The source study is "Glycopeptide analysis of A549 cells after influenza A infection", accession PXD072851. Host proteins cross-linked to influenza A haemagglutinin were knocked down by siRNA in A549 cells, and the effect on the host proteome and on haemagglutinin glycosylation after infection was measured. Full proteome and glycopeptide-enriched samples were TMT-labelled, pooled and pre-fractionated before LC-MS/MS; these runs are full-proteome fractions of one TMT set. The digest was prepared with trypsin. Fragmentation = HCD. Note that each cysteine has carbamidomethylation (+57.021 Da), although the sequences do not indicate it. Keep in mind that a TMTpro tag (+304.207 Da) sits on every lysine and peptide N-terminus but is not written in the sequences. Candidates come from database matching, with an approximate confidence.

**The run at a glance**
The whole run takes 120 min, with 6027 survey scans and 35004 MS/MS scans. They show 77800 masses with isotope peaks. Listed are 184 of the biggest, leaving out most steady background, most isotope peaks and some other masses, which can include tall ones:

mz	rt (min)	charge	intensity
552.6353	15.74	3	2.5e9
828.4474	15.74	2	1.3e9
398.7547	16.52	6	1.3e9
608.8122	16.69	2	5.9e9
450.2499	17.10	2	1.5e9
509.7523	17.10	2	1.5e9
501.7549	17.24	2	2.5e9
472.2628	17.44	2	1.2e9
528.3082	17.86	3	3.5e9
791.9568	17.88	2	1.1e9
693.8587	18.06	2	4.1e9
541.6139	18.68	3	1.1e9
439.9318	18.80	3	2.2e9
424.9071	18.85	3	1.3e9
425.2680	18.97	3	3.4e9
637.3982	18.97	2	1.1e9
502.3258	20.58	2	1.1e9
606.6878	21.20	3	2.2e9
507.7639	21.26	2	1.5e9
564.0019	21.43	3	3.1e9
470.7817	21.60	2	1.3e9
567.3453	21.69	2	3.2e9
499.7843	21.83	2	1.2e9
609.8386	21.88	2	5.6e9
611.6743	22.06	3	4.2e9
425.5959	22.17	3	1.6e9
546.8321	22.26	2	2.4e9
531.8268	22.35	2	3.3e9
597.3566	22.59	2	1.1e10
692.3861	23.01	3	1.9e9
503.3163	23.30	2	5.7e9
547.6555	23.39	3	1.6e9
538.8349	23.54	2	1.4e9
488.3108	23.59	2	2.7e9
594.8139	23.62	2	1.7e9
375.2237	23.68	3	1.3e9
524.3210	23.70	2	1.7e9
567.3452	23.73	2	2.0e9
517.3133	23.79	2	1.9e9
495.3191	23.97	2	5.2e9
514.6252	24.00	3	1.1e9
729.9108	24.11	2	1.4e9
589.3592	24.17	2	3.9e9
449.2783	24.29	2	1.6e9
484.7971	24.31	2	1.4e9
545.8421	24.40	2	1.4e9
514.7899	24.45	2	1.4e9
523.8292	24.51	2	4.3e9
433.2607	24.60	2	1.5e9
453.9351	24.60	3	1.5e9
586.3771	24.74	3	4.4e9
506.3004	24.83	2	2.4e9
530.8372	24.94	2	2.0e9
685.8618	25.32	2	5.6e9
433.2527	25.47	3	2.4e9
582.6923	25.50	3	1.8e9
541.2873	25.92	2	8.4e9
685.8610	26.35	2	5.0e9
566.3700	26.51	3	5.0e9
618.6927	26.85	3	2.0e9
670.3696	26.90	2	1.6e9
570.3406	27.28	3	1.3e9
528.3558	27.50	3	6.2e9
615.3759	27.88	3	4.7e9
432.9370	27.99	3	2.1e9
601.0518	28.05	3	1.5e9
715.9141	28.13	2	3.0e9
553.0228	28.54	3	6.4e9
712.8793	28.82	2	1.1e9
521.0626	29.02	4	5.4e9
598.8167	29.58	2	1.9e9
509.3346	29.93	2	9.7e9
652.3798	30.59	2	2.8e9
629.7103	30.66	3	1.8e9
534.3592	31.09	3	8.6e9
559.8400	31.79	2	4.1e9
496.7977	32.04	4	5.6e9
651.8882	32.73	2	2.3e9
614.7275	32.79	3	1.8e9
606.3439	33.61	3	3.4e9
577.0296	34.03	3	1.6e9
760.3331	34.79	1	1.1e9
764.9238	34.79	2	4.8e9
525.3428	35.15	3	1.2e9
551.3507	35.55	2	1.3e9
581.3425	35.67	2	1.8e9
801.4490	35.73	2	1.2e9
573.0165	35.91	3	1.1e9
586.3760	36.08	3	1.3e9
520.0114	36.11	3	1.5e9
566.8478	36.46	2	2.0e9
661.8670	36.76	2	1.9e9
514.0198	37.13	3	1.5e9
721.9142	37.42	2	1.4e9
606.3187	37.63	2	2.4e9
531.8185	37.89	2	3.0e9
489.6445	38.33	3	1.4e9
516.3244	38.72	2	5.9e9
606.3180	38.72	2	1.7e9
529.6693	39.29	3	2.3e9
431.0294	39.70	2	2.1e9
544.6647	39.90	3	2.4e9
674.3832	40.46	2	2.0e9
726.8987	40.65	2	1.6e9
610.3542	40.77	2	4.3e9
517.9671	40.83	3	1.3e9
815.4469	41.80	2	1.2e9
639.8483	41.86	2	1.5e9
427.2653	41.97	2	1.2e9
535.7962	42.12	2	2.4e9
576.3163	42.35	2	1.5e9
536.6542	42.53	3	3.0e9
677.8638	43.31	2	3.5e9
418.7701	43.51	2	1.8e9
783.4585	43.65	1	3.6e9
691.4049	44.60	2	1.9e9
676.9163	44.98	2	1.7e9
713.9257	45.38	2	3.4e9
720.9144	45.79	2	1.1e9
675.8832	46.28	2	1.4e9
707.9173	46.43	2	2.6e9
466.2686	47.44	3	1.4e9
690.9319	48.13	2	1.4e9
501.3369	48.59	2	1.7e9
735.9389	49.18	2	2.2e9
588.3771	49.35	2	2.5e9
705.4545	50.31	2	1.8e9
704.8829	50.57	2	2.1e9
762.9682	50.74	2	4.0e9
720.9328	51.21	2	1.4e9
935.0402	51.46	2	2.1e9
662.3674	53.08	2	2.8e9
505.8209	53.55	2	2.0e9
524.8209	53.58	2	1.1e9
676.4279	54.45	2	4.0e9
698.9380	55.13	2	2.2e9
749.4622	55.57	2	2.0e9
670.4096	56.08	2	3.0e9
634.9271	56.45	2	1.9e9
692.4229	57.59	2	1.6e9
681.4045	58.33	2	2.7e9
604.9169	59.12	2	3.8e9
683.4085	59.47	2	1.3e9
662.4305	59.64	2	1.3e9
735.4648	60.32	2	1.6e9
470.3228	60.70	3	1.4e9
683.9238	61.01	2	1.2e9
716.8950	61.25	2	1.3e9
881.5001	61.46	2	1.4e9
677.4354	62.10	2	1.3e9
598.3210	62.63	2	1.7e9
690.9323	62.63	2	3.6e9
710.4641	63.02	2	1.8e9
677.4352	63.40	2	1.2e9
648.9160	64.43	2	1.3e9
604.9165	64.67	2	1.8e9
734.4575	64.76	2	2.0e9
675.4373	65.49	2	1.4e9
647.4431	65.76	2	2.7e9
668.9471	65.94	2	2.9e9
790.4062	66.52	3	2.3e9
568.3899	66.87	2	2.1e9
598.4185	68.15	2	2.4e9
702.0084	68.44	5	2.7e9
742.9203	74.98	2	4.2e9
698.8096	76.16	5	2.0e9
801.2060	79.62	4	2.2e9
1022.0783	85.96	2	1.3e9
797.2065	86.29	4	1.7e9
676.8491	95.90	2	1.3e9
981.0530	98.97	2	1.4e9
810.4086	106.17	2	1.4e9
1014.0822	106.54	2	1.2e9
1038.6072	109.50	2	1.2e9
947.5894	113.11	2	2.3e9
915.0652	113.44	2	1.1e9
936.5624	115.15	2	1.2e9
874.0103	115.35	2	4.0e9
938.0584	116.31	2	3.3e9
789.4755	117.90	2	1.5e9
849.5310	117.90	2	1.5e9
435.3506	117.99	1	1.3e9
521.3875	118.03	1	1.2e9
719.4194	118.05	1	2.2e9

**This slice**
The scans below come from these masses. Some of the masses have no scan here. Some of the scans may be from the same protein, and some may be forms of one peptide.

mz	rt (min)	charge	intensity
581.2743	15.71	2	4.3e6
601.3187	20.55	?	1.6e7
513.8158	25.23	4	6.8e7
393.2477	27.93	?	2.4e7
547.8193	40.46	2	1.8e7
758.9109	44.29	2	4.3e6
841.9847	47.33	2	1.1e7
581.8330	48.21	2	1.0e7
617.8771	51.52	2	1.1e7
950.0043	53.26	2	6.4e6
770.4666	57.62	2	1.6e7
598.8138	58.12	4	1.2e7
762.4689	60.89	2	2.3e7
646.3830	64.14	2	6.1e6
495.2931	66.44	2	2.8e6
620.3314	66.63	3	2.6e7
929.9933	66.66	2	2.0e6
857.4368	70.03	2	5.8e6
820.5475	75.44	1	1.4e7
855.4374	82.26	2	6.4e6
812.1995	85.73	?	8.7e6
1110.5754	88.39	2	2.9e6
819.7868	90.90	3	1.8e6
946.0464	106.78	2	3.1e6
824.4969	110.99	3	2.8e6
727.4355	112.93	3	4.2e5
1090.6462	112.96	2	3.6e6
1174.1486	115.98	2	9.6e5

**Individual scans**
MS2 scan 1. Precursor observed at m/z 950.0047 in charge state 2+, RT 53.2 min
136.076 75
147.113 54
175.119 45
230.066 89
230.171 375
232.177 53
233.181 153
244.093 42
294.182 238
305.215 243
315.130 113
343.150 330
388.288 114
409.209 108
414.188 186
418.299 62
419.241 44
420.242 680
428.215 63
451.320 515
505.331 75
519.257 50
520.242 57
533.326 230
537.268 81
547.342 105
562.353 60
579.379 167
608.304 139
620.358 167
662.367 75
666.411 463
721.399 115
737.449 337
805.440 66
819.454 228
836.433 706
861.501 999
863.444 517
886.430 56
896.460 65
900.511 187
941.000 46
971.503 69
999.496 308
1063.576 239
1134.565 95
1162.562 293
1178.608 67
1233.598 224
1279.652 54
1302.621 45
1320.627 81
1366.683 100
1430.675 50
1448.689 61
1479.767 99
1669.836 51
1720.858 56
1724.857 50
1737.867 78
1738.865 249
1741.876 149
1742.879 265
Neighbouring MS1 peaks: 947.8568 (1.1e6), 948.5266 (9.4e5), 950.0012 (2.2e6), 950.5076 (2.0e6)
Best match: DISTN[Deamidated]YYASQK, probability 99%
Source protein: Endoplasmin (HSP90B1, P14625)
Peaks accounted for:
451.320  y1
579.379  y2
666.411  y3
737.449  y4
900.511  y5
1063.576  y6
1178.608  y7
1279.652  y8
1366.683  y9
1479.767  y10
420.242  b1
533.326  b2
620.358  b3
721.399  b4
836.433  b5
999.496  b6
1162.562  b7
1233.598  b8
1320.627  b9
1448.689  b10
562.353  y2-NH3
1302.621  b9-H2O
1430.675  b10-H2O
505.331  a2
971.503  a6
1134.565  a7
941.000  prec-H2O++
136.076  Imm-Y
305.215  intact tag

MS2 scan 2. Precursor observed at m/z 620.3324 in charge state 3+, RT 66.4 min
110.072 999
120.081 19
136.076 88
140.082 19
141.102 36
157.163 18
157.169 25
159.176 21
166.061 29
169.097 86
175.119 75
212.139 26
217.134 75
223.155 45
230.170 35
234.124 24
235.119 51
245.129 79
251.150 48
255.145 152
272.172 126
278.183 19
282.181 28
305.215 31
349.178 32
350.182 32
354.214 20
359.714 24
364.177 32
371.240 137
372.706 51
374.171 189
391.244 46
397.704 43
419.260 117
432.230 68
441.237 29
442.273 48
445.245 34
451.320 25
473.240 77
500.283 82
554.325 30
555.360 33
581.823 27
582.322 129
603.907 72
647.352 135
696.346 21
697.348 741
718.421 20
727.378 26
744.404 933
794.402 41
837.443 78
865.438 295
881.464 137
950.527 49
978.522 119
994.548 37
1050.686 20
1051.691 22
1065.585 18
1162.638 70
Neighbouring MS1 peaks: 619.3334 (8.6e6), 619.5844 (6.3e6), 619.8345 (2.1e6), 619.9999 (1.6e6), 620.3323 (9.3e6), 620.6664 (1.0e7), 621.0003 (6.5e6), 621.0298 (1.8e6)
Best match: NYDPALHPFEVPR, probability 99%
Source protein: DDB1- and CUL4-associated factor 13 (DCAF13, Q9NV06)
Peaks accounted for:
175.119  y1
272.172  y2
371.240  y3
500.283  y4
647.352  y5
744.404  y6
372.706  y6++
881.464  y7
441.237  y7++
994.548  y8
1065.585  y9
1162.638  y10
581.823  y10++
419.260  b1
582.322  b2
697.348  b3
794.402  b4
865.438  b5
978.522  b6
255.145  y2-NH3
354.214  y3-NH3
727.378  y6-NH3
432.230  y7-H2O++
554.325  a2
837.443  a5
950.527  a6
141.102  internal PA-CO
169.097  internal PA
217.134  internal PF-CO
223.155  internal LH-CO
235.119  internal HP
245.129  internal PF
251.150  internal LH
282.181  internal PAL
374.171  internal PFE
473.240  internal PFEV
110.072  Imm-H
120.081  Imm-F
136.076  Imm-Y
305.215  intact tag

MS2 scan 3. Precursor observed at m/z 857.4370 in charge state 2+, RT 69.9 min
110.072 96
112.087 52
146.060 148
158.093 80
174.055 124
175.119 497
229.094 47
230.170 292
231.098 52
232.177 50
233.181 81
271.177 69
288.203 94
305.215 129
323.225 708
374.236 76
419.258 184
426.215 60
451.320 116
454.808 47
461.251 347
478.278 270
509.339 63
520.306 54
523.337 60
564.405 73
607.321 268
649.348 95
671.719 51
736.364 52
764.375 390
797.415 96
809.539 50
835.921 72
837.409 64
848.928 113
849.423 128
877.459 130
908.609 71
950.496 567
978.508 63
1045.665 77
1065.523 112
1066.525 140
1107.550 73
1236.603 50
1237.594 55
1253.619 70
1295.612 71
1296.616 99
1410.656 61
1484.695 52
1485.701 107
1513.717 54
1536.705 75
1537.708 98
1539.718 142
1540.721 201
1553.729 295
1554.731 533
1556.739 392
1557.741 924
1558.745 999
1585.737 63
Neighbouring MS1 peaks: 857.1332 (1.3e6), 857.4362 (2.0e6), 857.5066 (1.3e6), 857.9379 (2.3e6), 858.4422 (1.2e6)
Best match: NTEDLTEEW[Trp->Kynurenin]LR, probability 90%
Source protein: Glia maturation factor beta (GMFB, P60983)
Peaks accounted for:
175.119  y1
288.203  y2
478.278  y3
607.321  y4
736.364  y5
837.409  y6
950.496  y7
1065.523  y8
1295.612  y10
419.258  b1
520.306  b2
649.348  b3
764.375  b4
877.459  b5
978.508  b6
1107.550  b7
1236.603  b8
158.093  y1-NH3
271.177  y2-NH3
461.251  y3-NH3
848.928  prec-NH3++
112.087  Imm-R-NH3
305.215  intact tag
849.423  prec-NH3++ M+1
1066.525  y8 M+1
1296.616  y10 M+1

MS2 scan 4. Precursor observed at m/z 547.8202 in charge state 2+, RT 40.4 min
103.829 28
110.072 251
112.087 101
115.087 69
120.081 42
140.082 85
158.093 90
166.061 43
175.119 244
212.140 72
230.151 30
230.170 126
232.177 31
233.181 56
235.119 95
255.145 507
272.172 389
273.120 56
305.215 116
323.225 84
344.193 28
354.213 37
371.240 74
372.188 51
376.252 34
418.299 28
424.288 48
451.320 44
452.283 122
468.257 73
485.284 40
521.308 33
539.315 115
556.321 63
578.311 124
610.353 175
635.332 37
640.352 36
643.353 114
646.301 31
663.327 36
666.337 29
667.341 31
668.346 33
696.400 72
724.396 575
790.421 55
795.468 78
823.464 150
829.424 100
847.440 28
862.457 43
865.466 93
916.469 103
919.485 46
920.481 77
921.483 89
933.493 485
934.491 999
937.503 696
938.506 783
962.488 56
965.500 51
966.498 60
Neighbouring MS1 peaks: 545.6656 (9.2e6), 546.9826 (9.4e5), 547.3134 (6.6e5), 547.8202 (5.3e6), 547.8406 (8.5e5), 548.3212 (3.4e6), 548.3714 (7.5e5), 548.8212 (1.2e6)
Best match: FSANVPR, probability 99%
Source protein: Endoribonuclease Dicer (DICER1, Q9UPY3)
Peaks accounted for:
175.119  y1
272.172  y2
371.240  y3
485.284  y4
556.321  y5
643.353  y6
452.283  b1
539.315  b2
610.353  b3
724.396  b4
823.464  b5
158.093  y1-NH3
255.145  y2-NH3
354.213  y3-NH3
468.257  y4-NH3
521.308  b2-H2O
424.288  a1
696.400  a4
795.468  a5
273.120  internal SAN
372.188  internal SANV
112.087  Imm-R-NH3
120.081  Imm-F
305.215  intact tag

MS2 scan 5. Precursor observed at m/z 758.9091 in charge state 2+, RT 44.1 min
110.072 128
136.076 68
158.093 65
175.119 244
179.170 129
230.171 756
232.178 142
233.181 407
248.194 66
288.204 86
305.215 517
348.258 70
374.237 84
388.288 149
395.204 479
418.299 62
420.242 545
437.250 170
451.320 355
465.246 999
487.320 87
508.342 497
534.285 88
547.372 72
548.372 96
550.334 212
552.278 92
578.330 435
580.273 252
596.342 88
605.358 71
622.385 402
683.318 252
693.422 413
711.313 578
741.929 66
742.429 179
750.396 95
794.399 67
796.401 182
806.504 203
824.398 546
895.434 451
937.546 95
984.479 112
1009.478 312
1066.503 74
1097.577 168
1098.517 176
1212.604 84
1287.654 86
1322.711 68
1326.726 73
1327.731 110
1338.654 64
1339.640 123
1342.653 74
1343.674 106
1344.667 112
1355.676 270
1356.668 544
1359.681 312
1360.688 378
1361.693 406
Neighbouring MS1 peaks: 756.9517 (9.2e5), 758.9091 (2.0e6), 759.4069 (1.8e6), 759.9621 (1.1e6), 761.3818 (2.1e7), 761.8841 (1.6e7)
Best match: DCMLANGK, probability 99%
Source protein: Endoribonuclease Dicer (DICER1, Q9UPY3)
Peaks accounted for:
451.320  y1
508.342  y2
622.385  y3
693.422  y4
806.504  y5
937.546  y6
1097.577  y7
420.242  b1
580.273  b2
711.313  b3
824.398  b4
895.434  b5
1009.478  b6
1066.503  b7
605.358  y3-NH3
552.278  a2
683.318  a3
796.401  a4
750.396  prec-NH3++
305.215  intact tag

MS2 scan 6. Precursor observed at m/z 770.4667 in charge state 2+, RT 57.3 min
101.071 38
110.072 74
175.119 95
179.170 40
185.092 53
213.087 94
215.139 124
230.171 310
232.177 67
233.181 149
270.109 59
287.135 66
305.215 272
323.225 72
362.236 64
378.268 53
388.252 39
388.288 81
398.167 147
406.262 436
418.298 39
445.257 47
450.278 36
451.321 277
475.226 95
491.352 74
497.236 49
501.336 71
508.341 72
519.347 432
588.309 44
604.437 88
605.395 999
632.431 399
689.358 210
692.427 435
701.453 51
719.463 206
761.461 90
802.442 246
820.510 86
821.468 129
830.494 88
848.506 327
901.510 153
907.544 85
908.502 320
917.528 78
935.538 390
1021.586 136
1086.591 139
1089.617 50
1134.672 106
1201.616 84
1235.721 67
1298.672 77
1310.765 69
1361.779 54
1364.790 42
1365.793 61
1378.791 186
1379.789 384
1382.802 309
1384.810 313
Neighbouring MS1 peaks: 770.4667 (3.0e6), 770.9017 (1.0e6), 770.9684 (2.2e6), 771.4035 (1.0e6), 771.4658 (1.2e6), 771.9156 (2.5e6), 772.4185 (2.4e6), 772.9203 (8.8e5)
Best match: TLLSESPGK, probability 99%
Source protein: Endoribonuclease Dicer (DICER1, Q9UPY3)
Peaks accounted for:
451.321  y1
508.341  y2
605.395  y3
692.427  y4
821.468  y5
908.502  y6
1021.586  y7
1134.672  y8
406.262  b1
519.347  b2
632.431  b3
719.463  b4
848.506  b5
935.538  b6
1089.617  b8
501.336  b2-H2O
701.453  b4-H2O
830.494  b5-H2O
917.528  b6-H2O
378.268  a1
491.352  a2
604.437  a3
820.510  a5
907.544  a6
761.461  prec-H2O++
185.092  internal SP
305.215  intact tag

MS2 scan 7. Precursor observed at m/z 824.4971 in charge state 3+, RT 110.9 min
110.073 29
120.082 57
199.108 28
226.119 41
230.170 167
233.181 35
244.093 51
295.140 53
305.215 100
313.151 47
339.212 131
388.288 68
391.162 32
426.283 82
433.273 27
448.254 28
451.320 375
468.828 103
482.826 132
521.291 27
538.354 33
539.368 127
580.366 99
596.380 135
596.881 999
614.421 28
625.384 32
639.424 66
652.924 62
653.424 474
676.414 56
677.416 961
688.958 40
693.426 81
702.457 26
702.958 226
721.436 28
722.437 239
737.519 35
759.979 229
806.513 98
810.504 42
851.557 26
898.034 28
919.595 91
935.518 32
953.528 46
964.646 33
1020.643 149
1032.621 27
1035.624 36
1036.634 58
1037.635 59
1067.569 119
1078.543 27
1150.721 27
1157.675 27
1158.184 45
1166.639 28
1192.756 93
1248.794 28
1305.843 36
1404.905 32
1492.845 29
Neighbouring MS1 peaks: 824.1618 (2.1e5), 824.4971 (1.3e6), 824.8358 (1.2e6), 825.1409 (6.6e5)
Best match: KNILDLVNEFPEK, probability 99%
Source protein: Oxidoreductase NAD-binding domain-containing protein 1 (OXNAD1, Q96HP4)
Peaks accounted for:
451.320  y1
580.366  y2
677.416  y3
339.212  y3++
953.528  y5
1067.569  y6
1166.639  y7
737.519  b1
851.557  b2
426.283  b2++
964.646  b3
482.826  b3++
539.368  b4++
1192.756  b5
596.881  b5++
1305.843  b6
653.424  b6++
1404.905  b7
702.958  b7++
759.979  b8++
898.034  b10++
935.518  y5-H2O
244.093  internal NE
391.162  internal NEF
120.082  Imm-F
305.215  intact tag

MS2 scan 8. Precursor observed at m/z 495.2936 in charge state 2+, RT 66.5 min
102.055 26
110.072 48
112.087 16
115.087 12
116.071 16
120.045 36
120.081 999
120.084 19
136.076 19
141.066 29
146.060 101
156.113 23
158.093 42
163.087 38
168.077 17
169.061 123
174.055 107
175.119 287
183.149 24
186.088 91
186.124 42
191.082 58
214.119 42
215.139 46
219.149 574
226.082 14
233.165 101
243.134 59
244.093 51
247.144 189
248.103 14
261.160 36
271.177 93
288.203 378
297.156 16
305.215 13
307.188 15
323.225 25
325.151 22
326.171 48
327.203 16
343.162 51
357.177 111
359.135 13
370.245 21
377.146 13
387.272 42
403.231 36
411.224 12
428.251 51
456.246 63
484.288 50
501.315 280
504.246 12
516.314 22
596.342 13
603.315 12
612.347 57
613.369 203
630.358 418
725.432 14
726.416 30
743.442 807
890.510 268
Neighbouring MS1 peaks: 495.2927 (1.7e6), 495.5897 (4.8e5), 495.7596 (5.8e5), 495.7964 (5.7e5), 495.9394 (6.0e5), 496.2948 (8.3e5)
Best match: no reliable match

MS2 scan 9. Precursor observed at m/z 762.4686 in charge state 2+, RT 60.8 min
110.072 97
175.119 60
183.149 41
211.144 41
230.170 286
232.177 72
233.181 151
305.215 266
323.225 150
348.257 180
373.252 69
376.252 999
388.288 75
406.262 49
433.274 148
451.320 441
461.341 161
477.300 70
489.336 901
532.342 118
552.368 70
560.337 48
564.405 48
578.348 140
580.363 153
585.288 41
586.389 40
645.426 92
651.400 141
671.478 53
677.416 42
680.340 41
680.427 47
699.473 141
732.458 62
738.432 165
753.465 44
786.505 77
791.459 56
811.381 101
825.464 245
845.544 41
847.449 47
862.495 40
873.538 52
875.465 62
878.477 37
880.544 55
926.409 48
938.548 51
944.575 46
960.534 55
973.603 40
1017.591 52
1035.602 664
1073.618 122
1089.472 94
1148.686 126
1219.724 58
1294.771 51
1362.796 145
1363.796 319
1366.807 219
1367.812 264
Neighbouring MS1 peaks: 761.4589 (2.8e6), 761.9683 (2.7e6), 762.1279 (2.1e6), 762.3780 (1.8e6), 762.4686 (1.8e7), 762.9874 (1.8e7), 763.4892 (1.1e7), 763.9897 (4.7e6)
Best match: ALPLSSAEK, probability 99%
Source protein: Endoribonuclease Dicer (DICER1, Q9UPY3)
Peaks accounted for:
451.320  y1
580.363  y2
651.400  y3
738.432  y4
825.464  y5
938.548  y6
1035.602  y7
1148.686  y8
376.252  b1
489.336  b2
586.389  b3
699.473  b4
786.505  b5
873.538  b6
944.575  b7
1073.618  b8
1017.591  y7-H2O
348.257  a1
461.341  a2
671.478  a4
753.465  prec-H2O++
183.149  internal LP-CO
211.144  internal LP
585.288  internal PLSSAE
305.215  intact tag
Likely interfering peptide: QVISLQTK [z=2] - b2 532.342, y2 552.368, b3 645.426, y3 680.427, b4 732.458, b5 845.544, y5 880.544, b6 973.603

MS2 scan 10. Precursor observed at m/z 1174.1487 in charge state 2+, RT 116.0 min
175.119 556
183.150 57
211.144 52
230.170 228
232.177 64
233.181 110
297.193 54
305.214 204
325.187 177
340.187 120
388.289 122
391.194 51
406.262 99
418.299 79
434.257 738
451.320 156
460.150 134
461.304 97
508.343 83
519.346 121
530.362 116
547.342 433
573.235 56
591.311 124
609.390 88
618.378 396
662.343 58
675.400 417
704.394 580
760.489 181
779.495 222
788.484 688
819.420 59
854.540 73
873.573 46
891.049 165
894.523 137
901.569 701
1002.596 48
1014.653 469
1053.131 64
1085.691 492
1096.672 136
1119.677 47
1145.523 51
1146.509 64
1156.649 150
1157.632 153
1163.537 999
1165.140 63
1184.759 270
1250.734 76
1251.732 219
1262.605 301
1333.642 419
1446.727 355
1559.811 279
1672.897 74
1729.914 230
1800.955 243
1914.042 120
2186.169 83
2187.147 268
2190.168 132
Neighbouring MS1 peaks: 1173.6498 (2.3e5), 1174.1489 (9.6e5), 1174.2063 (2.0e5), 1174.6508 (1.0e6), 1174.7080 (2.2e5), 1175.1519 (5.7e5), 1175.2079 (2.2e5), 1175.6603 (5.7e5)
Best match: EIAGLLLAVPSCDISLTDR, probability 99%
Source protein: KN motif and ankyrin repeat domain-containing protein 2 (KANK2, Q63ZY3)
Peaks accounted for:
175.119  y1
391.194  y3
591.311  y5
704.394  y6
819.420  y7
1163.537  y10
1262.605  y11
1333.642  y12
1446.727  y13
1559.811  y14
1672.897  y15
1729.914  y16
1800.955  y17
1914.042  y18
434.257  b1
547.342  b2
618.378  b3
675.400  b4
788.484  b5
901.569  b6
1014.653  b7
1085.691  b8
1184.759  b9
1145.523  y10-H2O
1146.509  y10-NH3
406.262  a1
519.346  a2
760.489  a5
873.573  a6
1165.140  prec-H2O++
460.150  internal PSCD
573.235  internal PSCDI
305.214  intact tag

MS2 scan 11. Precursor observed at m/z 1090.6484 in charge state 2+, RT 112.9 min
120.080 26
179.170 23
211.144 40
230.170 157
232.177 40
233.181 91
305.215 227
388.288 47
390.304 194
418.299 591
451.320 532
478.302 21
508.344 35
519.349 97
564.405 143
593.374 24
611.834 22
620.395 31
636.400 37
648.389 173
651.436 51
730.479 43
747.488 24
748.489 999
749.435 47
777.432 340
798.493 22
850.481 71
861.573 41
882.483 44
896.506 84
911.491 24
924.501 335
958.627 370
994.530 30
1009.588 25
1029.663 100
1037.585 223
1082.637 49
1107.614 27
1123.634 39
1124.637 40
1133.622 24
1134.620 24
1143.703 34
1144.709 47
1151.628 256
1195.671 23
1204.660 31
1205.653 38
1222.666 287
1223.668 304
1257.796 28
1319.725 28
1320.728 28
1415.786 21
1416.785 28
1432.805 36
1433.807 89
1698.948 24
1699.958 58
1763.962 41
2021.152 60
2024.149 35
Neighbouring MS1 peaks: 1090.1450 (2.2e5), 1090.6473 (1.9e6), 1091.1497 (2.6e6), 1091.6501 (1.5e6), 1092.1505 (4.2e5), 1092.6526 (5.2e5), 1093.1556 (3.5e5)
Best match: LTEEFLNAPLPSIK, probability 99%
Source protein: Gamma-tubulin complex component 5 (TUBGCP5, Q96RT8)
Peaks accounted for:
451.320  y1
564.405  y2
651.436  y3
748.489  y4
861.573  y5
958.627  y6
1029.663  y7
1143.703  y8
418.299  b1
519.349  b2
648.389  b3
777.432  b4
924.501  b5
1037.585  b6
1151.628  b7
1222.666  b8
1319.725  b9
1432.805  b10
730.479  y4-H2O
1133.622  b7-H2O
1204.660  b8-H2O
1415.786  b10-NH3
390.304  a1
620.395  a3
749.435  a4
896.506  a5
1009.588  a6
1123.634  a7
211.144  internal PL
120.080  Imm-F
305.215  intact tag
1124.637  a7 M+1
1134.620  b7-H2O M+1
1144.709  y8 M+1
1205.653  b8-H2O M+1
1223.668  b8 M+1
1320.728  b9 M+1
1416.785  b10-NH3 M+1

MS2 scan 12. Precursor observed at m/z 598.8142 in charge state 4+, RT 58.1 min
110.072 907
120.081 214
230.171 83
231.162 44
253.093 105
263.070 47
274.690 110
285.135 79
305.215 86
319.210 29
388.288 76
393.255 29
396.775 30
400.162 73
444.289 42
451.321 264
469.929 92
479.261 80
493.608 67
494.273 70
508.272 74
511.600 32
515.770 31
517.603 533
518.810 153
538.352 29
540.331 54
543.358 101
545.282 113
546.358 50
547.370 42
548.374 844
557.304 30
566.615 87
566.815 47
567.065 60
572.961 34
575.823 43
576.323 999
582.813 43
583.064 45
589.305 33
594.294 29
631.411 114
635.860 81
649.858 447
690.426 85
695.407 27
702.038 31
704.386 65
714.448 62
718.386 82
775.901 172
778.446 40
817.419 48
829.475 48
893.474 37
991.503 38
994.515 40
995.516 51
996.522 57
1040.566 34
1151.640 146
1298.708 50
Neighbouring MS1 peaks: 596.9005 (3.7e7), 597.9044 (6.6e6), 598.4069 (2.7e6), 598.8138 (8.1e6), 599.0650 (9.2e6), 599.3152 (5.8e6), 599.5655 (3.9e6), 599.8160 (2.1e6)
Best match: RVFITDDFHDM[Oxidation]M[Oxidation]PK, probability 99%
Source protein: Endoplasmin (HSP90B1, P14625)
Peaks accounted for:
451.321  y1
548.374  y2
274.690  y2++
695.407  y3
231.162  b1++
518.810  b6++
1151.640  b7
576.323  b7++
1298.708  b8
649.858  b8++
718.386  b9++
479.261  b9+++
775.901  b10++
517.603  b10+++
566.615  b11+++
631.411  y3-CH4SO
778.446  y4-CH4SO
893.474  y5-CH4SO
543.358  b2-NH3
690.426  b3-NH3
582.813  prec-CH4SO++++
253.093  internal HD
263.070  internal DM[Oxidation]
285.135  internal FH
400.162  internal DFH
110.072  Imm-H
120.081  Imm-F
305.215  intact tag
583.064  prec-CH4SO++++ M+1

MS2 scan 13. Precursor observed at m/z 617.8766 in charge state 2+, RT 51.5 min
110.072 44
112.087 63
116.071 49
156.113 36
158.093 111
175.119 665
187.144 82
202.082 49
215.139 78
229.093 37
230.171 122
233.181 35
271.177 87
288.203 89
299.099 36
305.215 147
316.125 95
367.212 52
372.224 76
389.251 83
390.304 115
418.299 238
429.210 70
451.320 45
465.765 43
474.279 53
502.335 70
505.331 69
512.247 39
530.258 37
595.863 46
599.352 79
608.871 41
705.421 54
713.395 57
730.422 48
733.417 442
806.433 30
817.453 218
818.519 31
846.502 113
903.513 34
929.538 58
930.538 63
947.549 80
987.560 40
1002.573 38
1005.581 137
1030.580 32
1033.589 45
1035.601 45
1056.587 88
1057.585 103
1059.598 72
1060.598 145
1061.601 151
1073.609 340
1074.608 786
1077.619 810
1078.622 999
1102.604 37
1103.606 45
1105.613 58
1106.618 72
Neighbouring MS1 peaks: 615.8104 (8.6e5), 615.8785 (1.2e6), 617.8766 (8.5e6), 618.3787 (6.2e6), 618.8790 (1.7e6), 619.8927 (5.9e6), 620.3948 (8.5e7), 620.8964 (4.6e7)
Best match: ISNNITLR, probability 99%
Source protein: Integrator complex subunit 4 (INTS4, Q96HW7)
Peaks accounted for:
175.119  y1
288.203  y2
389.251  y3
502.335  y4
730.422  y6
817.453  y7
418.299  b1
505.331  b2
733.417  b4
846.502  b5
947.549  b6
158.093  y1-NH3
271.177  y2-NH3
372.224  y3-NH3
599.352  y5-NH3
713.395  y6-NH3
929.538  b6-H2O
390.304  a1
705.421  a4
608.871  prec-H2O++
316.125  internal SNN
429.210  internal SNNI
112.087  Imm-R-NH3
305.215  intact tag
930.538  b6-H2O M+1

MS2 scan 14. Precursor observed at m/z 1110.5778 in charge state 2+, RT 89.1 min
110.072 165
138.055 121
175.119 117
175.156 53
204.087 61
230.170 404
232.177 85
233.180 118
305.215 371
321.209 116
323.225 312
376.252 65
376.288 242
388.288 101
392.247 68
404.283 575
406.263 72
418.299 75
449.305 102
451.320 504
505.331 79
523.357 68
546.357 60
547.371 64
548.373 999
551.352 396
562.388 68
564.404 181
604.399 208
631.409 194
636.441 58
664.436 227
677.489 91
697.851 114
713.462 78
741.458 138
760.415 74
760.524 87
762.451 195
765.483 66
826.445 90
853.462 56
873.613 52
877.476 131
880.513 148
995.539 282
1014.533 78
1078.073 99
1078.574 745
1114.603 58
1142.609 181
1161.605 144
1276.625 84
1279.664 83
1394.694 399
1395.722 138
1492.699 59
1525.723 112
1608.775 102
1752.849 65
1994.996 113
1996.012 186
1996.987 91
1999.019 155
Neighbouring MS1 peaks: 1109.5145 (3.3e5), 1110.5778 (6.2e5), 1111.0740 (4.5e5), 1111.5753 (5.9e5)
Best match: VFITDDFHDMM[Oxidation]PK, probability 75% or VFITDDFHDM[Oxidation]MPK, probability 15%
Positional isomers that this scan does not fully resolve.
Source protein: Endoplasmin (HSP90B1, P14625)
Peaks accounted for under the best match:
451.320  y1
548.373  y2
826.445  y4
404.283  b1
551.352  b2
664.436  b3
765.483  b4
880.513  b5
995.539  b6
1142.609  b7
1279.664  b8
1394.694  b9
697.851  b9++
1525.723  b10
631.409  y3-CH4SO
762.451  y4-CH4SO
877.476  y5-CH4SO
1014.533  y6-CH4SO
1161.605  y7-CH4SO
1276.625  y8-CH4SO
1492.699  y10-CH4SO
1752.849  y12-CH4SO
1608.775  b11-CH4SO
376.288  a1
523.357  a2
636.441  a3
1078.574  prec-CH4SO++
110.072  Imm-H
305.215  intact tag

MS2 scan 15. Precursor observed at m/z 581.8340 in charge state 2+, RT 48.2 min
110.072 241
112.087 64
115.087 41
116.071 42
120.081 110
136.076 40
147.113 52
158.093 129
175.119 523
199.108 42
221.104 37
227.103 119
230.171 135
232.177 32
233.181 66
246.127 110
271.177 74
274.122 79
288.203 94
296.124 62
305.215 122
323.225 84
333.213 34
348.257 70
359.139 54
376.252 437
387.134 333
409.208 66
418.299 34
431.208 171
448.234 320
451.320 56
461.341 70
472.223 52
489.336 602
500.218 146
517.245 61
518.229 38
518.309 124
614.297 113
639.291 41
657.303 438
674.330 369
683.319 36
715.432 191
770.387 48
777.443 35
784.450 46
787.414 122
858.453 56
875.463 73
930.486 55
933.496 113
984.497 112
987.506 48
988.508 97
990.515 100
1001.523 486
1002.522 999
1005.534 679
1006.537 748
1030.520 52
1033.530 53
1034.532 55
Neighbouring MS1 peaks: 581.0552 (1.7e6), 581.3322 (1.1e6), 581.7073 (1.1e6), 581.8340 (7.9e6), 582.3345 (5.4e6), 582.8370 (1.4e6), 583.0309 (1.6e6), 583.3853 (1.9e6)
Best match: AIPECLR, probability 99%
Source protein: Endoribonuclease Dicer (DICER1, Q9UPY3)
Peaks accounted for:
175.119  y1
288.203  y2
448.234  y3
674.330  y5
787.414  y6
376.252  b1
489.336  b2
715.432  b4
875.463  b5
158.093  y1-NH3
271.177  y2-NH3
431.208  y3-NH3
657.303  y5-NH3
770.387  y6-NH3
348.257  a1
461.341  a2
387.134  internal PEC
500.218  internal IPEC
112.087  Imm-R-NH3
305.215  intact tag

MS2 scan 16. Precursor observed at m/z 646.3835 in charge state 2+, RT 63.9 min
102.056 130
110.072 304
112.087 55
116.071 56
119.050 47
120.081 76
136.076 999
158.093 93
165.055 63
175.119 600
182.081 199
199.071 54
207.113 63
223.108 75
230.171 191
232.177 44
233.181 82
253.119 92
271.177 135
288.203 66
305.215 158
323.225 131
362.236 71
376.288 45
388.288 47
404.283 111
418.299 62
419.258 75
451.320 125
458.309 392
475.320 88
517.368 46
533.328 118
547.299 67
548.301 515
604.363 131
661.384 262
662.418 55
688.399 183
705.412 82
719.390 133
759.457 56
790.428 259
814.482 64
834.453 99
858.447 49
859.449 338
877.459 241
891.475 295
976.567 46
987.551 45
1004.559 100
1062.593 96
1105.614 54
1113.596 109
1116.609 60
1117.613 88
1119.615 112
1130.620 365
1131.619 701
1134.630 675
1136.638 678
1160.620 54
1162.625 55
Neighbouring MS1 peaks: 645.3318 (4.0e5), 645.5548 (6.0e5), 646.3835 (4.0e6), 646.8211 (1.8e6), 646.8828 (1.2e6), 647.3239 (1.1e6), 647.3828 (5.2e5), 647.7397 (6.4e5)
Best match: GLETEGLLR, probability 99%
Source protein: Rho GTPase-activating protein 18 (ARHGAP18, Q8N392)
Peaks accounted for:
175.119  y1
288.203  y2
458.309  y4
688.399  y6
362.236  b1
475.320  b2
604.363  b3
705.412  b4
834.453  b5
891.475  b6
1004.559  b7
158.093  y1-NH3
271.177  y2-NH3
976.567  a7
102.056  Imm-E
112.087  Imm-R-NH3
305.215  intact tag

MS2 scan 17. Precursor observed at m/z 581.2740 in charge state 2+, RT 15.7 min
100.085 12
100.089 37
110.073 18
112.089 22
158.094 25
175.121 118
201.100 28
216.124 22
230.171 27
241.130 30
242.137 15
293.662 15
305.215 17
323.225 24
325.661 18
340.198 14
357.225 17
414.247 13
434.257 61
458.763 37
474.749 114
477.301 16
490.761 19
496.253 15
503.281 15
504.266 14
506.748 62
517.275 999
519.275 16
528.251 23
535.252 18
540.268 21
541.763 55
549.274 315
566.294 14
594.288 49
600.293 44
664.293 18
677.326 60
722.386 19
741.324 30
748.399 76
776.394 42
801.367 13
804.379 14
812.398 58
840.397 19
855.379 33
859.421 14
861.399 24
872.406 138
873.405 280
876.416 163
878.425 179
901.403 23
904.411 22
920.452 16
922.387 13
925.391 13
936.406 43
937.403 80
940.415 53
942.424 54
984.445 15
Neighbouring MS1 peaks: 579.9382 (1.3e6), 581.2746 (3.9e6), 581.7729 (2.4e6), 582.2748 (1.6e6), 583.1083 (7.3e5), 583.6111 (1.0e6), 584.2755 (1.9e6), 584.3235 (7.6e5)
Best match: not identified

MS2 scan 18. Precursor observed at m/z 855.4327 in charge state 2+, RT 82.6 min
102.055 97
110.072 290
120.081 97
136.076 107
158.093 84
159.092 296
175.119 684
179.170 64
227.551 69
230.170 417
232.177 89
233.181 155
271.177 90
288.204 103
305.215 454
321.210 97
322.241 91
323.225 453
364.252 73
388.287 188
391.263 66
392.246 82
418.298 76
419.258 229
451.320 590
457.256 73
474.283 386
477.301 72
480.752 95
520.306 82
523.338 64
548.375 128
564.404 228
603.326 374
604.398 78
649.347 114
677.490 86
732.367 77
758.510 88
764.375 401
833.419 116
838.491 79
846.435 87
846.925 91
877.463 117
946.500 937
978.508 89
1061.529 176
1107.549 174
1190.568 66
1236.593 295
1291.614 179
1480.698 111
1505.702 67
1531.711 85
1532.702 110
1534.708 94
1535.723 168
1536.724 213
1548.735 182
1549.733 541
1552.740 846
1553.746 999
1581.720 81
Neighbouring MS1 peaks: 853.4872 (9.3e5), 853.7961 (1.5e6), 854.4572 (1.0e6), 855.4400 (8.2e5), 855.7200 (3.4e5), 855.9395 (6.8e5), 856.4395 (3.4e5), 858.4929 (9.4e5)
Relative to scan 3, this peptide measures about 4.01 Da lighter. Shared peaks include scan 3's b3, b4, b5, b6, b7, b8, y1 and y2. Moved by the same mass: scan 3's y4 to 603.326, y5 to 732.367, y6 to 833.419, y7 to 946.500, y8 to 1061.529.
Best match: NTEDLTEEWLR, probability 90%
Source protein: Glia maturation factor beta (GMFB, P60983)
Peaks accounted for:
175.119  y1
288.204  y2
474.283  y3
603.326  y4
732.367  y5
833.419  y6
946.500  y7
1061.529  y8
1190.568  y9
1291.614  y10
419.258  b1
520.306  b2
649.347  b3
764.375  b4
877.463  b5
978.508  b6
1107.549  b7
1236.593  b8
158.093  y1-NH3
271.177  y2-NH3
457.256  y3-NH3
391.263  a1
846.435  prec-H2O++
846.925  prec-NH3++
102.055  Imm-E
159.092  Imm-W
305.215  intact tag

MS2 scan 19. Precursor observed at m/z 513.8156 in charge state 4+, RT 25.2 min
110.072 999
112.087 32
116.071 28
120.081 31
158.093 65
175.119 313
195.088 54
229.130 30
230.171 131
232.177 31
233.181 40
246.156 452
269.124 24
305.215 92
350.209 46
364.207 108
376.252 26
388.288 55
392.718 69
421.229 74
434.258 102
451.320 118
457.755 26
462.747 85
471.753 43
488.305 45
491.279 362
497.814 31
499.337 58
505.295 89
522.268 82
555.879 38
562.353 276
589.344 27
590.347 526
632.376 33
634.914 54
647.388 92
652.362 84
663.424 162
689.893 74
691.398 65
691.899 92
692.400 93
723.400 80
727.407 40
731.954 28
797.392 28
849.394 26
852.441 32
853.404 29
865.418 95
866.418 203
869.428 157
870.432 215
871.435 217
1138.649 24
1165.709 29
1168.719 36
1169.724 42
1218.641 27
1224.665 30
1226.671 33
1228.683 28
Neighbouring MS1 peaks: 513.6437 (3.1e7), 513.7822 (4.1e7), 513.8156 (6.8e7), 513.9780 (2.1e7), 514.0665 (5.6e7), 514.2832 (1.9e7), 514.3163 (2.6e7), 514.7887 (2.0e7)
Best match: EGVHGGTLNKK, probability 99%
Source protein: a variant or close relative of Profilin-2 (PFN2, P35080)
Peaks accounted for:
451.320  y1
499.337  y3++
555.879  y4++
634.914  y6++
663.424  y7++
731.954  y8++
488.305  y8+++
434.258  b1
491.279  b2
590.347  b3
727.407  b4
364.207  b4++
392.718  b5++
421.229  b6++
471.753  b7++
462.747  b7-H2O++
562.353  a3
195.088  internal HG
110.072  Imm-H
305.215  intact tag

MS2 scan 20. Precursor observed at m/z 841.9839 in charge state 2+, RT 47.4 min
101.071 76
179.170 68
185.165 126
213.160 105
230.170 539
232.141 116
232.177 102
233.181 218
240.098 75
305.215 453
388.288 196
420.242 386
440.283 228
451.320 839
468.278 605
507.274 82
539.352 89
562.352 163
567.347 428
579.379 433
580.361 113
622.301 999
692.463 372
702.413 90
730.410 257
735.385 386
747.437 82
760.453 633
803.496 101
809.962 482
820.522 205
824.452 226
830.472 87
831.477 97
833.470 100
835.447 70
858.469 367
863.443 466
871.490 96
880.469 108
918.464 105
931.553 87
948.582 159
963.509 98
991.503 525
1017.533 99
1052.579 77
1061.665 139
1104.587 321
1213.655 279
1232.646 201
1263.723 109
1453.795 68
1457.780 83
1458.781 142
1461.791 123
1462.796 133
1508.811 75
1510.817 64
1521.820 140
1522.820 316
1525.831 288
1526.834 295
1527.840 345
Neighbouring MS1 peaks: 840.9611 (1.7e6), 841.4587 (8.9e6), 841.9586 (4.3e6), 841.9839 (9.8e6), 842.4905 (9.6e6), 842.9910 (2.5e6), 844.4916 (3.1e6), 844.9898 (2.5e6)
Best match: DSDIQQLQK, probability 99%
Source protein: Mediator of RNA polymerase II transcription subunit 4 (MED4, Q9NPJ6)
Peaks accounted for:
451.320  y1
579.379  y2
692.463  y3
820.522  y4
948.582  y5
1061.665  y6
1263.723  y8
420.242  b1
507.274  b2
622.301  b3
735.385  b4
863.443  b5
991.503  b6
1104.587  b7
1232.646  b8
562.352  y2-NH3
803.496  y4-NH3
931.553  y5-NH3
835.447  a5
963.509  a6
833.470  prec-NH3++
101.071  Imm-Q
305.215  intact tag

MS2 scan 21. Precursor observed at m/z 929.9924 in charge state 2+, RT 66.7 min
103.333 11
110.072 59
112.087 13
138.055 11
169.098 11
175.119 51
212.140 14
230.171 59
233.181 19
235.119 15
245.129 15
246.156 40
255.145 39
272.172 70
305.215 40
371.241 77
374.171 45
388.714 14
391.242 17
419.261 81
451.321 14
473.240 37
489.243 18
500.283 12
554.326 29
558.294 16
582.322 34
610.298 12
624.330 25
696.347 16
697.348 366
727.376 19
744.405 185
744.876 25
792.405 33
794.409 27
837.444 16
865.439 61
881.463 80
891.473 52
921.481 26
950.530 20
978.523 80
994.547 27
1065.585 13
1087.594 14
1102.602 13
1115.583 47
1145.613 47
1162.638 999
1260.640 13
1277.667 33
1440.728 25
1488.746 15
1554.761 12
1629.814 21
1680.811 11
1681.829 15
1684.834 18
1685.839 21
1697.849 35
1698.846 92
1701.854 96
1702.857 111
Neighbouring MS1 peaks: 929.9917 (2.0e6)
The same neutral mass as scan 2, in a different charge state and at about the same time. Recurring here: scan 2's y2, y3, y4, y6, y7, y8, y9 and y10.
Best match: NYDPALHPFEVPR, probability 99%
Source protein: DDB1- and CUL4-associated factor 13 (DCAF13, Q9NV06)
Peaks accounted for:
175.119  y1
272.172  y2
371.241  y3
500.283  y4
744.405  y6
881.463  y7
994.547  y8
1065.585  y9
1162.638  y10
1277.667  y11
1440.728  y12
419.261  b1
582.322  b2
697.348  b3
865.439  b5
978.523  b6
1115.583  b7
558.294  b7++
1488.746  b10
744.876  b10++
255.145  y2-NH3
727.376  y6-NH3
1145.613  y10-NH3
1260.640  y11-NH3
554.326  a2
837.444  a5
950.530  a6
1087.594  a7
921.481  prec-NH3++
169.098  internal PA
235.119  internal HP
245.129  internal PF
374.171  internal PFE
473.240  internal PFEV
110.072  Imm-H
112.087  Imm-R-NH3
305.215  intact tag

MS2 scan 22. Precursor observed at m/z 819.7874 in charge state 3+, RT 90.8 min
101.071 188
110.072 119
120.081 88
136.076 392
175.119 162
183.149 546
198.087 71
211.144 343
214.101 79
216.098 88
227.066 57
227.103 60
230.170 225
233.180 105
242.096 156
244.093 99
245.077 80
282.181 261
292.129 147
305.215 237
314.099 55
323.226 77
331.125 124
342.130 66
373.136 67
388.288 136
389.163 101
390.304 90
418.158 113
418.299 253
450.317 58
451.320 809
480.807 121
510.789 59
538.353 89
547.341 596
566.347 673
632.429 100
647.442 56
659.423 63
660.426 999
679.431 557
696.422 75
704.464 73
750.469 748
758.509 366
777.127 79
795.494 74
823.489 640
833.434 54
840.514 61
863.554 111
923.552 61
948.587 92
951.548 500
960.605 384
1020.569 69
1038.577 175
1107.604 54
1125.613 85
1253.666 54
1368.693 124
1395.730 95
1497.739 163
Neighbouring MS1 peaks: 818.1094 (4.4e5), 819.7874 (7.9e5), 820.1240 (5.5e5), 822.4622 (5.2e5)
Best match: LEIYQSSQDEPIALDK, probability 99%
Source protein: Nucleolar protein 4-like (NOL4L, Q96MY1)
Peaks accounted for:
451.320  y1
566.347  y2
679.431  y3
750.469  y4
863.554  y5
960.605  y6
480.807  y6++
418.299  b1
547.341  b2
660.426  b3
823.489  b4
951.548  b5
1038.577  b6
1125.613  b7
1253.666  b8
1368.693  b9
1497.739  b10
1020.569  b6-H2O
1107.604  b7-H2O
390.304  a1
632.429  a3
795.494  a4
923.552  a5
183.149  internal PI-CO
198.087  internal QS-H2O
211.144  internal PI
216.098  internal QS
227.066  internal DE-H2O
227.103  internal EP
244.093  internal QD
245.077  internal DE
282.181  internal PIA
292.129  internal YQ
331.125  internal SQD
342.130  internal DEP
373.136  internal QDE
418.158  internal SSQD
101.071  Imm-Q
136.076  Imm-Y
305.215  intact tag

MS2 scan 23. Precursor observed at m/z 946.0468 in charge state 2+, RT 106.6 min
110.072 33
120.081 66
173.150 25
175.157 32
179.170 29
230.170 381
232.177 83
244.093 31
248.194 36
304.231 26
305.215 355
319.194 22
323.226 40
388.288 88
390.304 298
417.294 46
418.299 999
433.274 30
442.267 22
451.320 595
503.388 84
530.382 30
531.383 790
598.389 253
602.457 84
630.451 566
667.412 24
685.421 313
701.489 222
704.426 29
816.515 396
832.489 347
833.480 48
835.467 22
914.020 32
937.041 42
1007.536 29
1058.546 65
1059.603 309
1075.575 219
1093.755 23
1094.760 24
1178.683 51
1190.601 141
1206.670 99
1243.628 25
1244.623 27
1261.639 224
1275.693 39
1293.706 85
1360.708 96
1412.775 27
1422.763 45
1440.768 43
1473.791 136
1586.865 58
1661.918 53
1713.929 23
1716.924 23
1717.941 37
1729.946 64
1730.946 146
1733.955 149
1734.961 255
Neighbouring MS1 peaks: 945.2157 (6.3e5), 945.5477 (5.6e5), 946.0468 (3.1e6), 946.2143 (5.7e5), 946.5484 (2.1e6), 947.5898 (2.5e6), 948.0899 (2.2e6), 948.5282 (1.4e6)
Best match: LLVADQDFSFK, probability 99%
Source protein: Oxidoreductase NAD-binding domain-containing protein 1 (OXNAD1, Q96HP4)
Peaks accounted for:
451.320  y1
598.389  y2
685.421  y3
832.489  y4
1075.575  y6
1190.601  y7
1261.639  y8
1360.708  y9
1473.791  y10
418.299  b1
531.383  b2
630.451  b3
701.489  b4
816.515  b5
1059.603  b7
1206.670  b8
1293.706  b9
1440.768  b10
667.412  y3-H2O
1058.546  y6-NH3
1243.628  y8-H2O
1244.623  y8-NH3
1275.693  b9-H2O
1422.763  b10-H2O
390.304  a1
503.388  a2
602.457  a3
1412.775  a10
937.041  prec-H2O++
244.093  internal DQ
120.081  Imm-F
305.215  intact tag

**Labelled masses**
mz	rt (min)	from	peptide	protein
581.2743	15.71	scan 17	no label	-
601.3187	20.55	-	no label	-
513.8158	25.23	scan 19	EGVHGGTLNKK	a variant or close relative of PFN2
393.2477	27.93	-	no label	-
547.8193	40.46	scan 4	FSANVPR	DICER1
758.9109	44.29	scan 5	DCMLANGK	DICER1
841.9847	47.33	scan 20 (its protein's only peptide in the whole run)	DSDIQQLQK	MED4 (rests on one peptide)
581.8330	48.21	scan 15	AIPECLR	DICER1
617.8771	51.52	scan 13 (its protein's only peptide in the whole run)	ISNNITLR	INTS4 (rests on one peptide)
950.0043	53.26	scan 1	DISTN[Deamidated]YYASQK	HSP90B1
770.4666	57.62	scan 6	TLLSESPGK	DICER1
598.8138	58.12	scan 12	RVFITDDFHDM[Oxidation]M[Oxidation]PK	HSP90B1
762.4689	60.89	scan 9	ALPLSSAEK	DICER1
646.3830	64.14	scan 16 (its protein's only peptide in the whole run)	GLETEGLLR	ARHGAP18 (rests on one peptide)
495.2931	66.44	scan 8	no label	-
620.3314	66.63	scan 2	NYDPALHPFEVPR	DCAF13
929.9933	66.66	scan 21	NYDPALHPFEVPR	DCAF13
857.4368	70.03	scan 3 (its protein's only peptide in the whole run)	NTEDLTEEW[Trp->Kynurenin]LR	GMFB (rests on one peptide)
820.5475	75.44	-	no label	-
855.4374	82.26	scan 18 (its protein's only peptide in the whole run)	NTEDLTEEWLR	GMFB (rests on one peptide)
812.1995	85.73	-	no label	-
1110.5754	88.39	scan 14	VFITDDFHDMM[Oxidation]PK (site uncertain)	HSP90B1
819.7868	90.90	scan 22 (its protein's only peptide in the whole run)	LEIYQSSQDEPIALDK	NOL4L (rests on one peptide)
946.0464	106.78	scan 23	LLVADQDFSFK	OXNAD1
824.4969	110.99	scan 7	KNILDLVNEFPEK	OXNAD1
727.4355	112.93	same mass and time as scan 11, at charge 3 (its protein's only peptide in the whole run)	LTEEFLNAPLPSIK	TUBGCP5 (rests on one peptide)
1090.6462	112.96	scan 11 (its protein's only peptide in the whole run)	LTEEFLNAPLPSIK	TUBGCP5 (rests on one peptide)
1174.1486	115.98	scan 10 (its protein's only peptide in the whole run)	EIAGLLLAVPSCDISLTDR	KANK2 (rests on one peptide)

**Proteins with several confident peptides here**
- Scans 1, 12 and 14: 3 peptides of Endoplasmin (HSP90B1, P14625). These scans cover residues 415-428 and 672-682 of its 803 residues.
- Scans 4, 5, 6, 9 and 15: 5 peptides of Endoribonuclease Dicer (DICER1, Q9UPY3). These scans cover residues 752-758, 1011-1019, 1155-1163, 1405-1412 and 1845-1851 of its 1922 residues.
- Scans 7 and 23: 2 peptides of Oxidoreductase NAD-binding domain-containing protein 1 (OXNAD1, Q96HP4). These scans cover residues 83-93 and 226-238 of its 312 residues.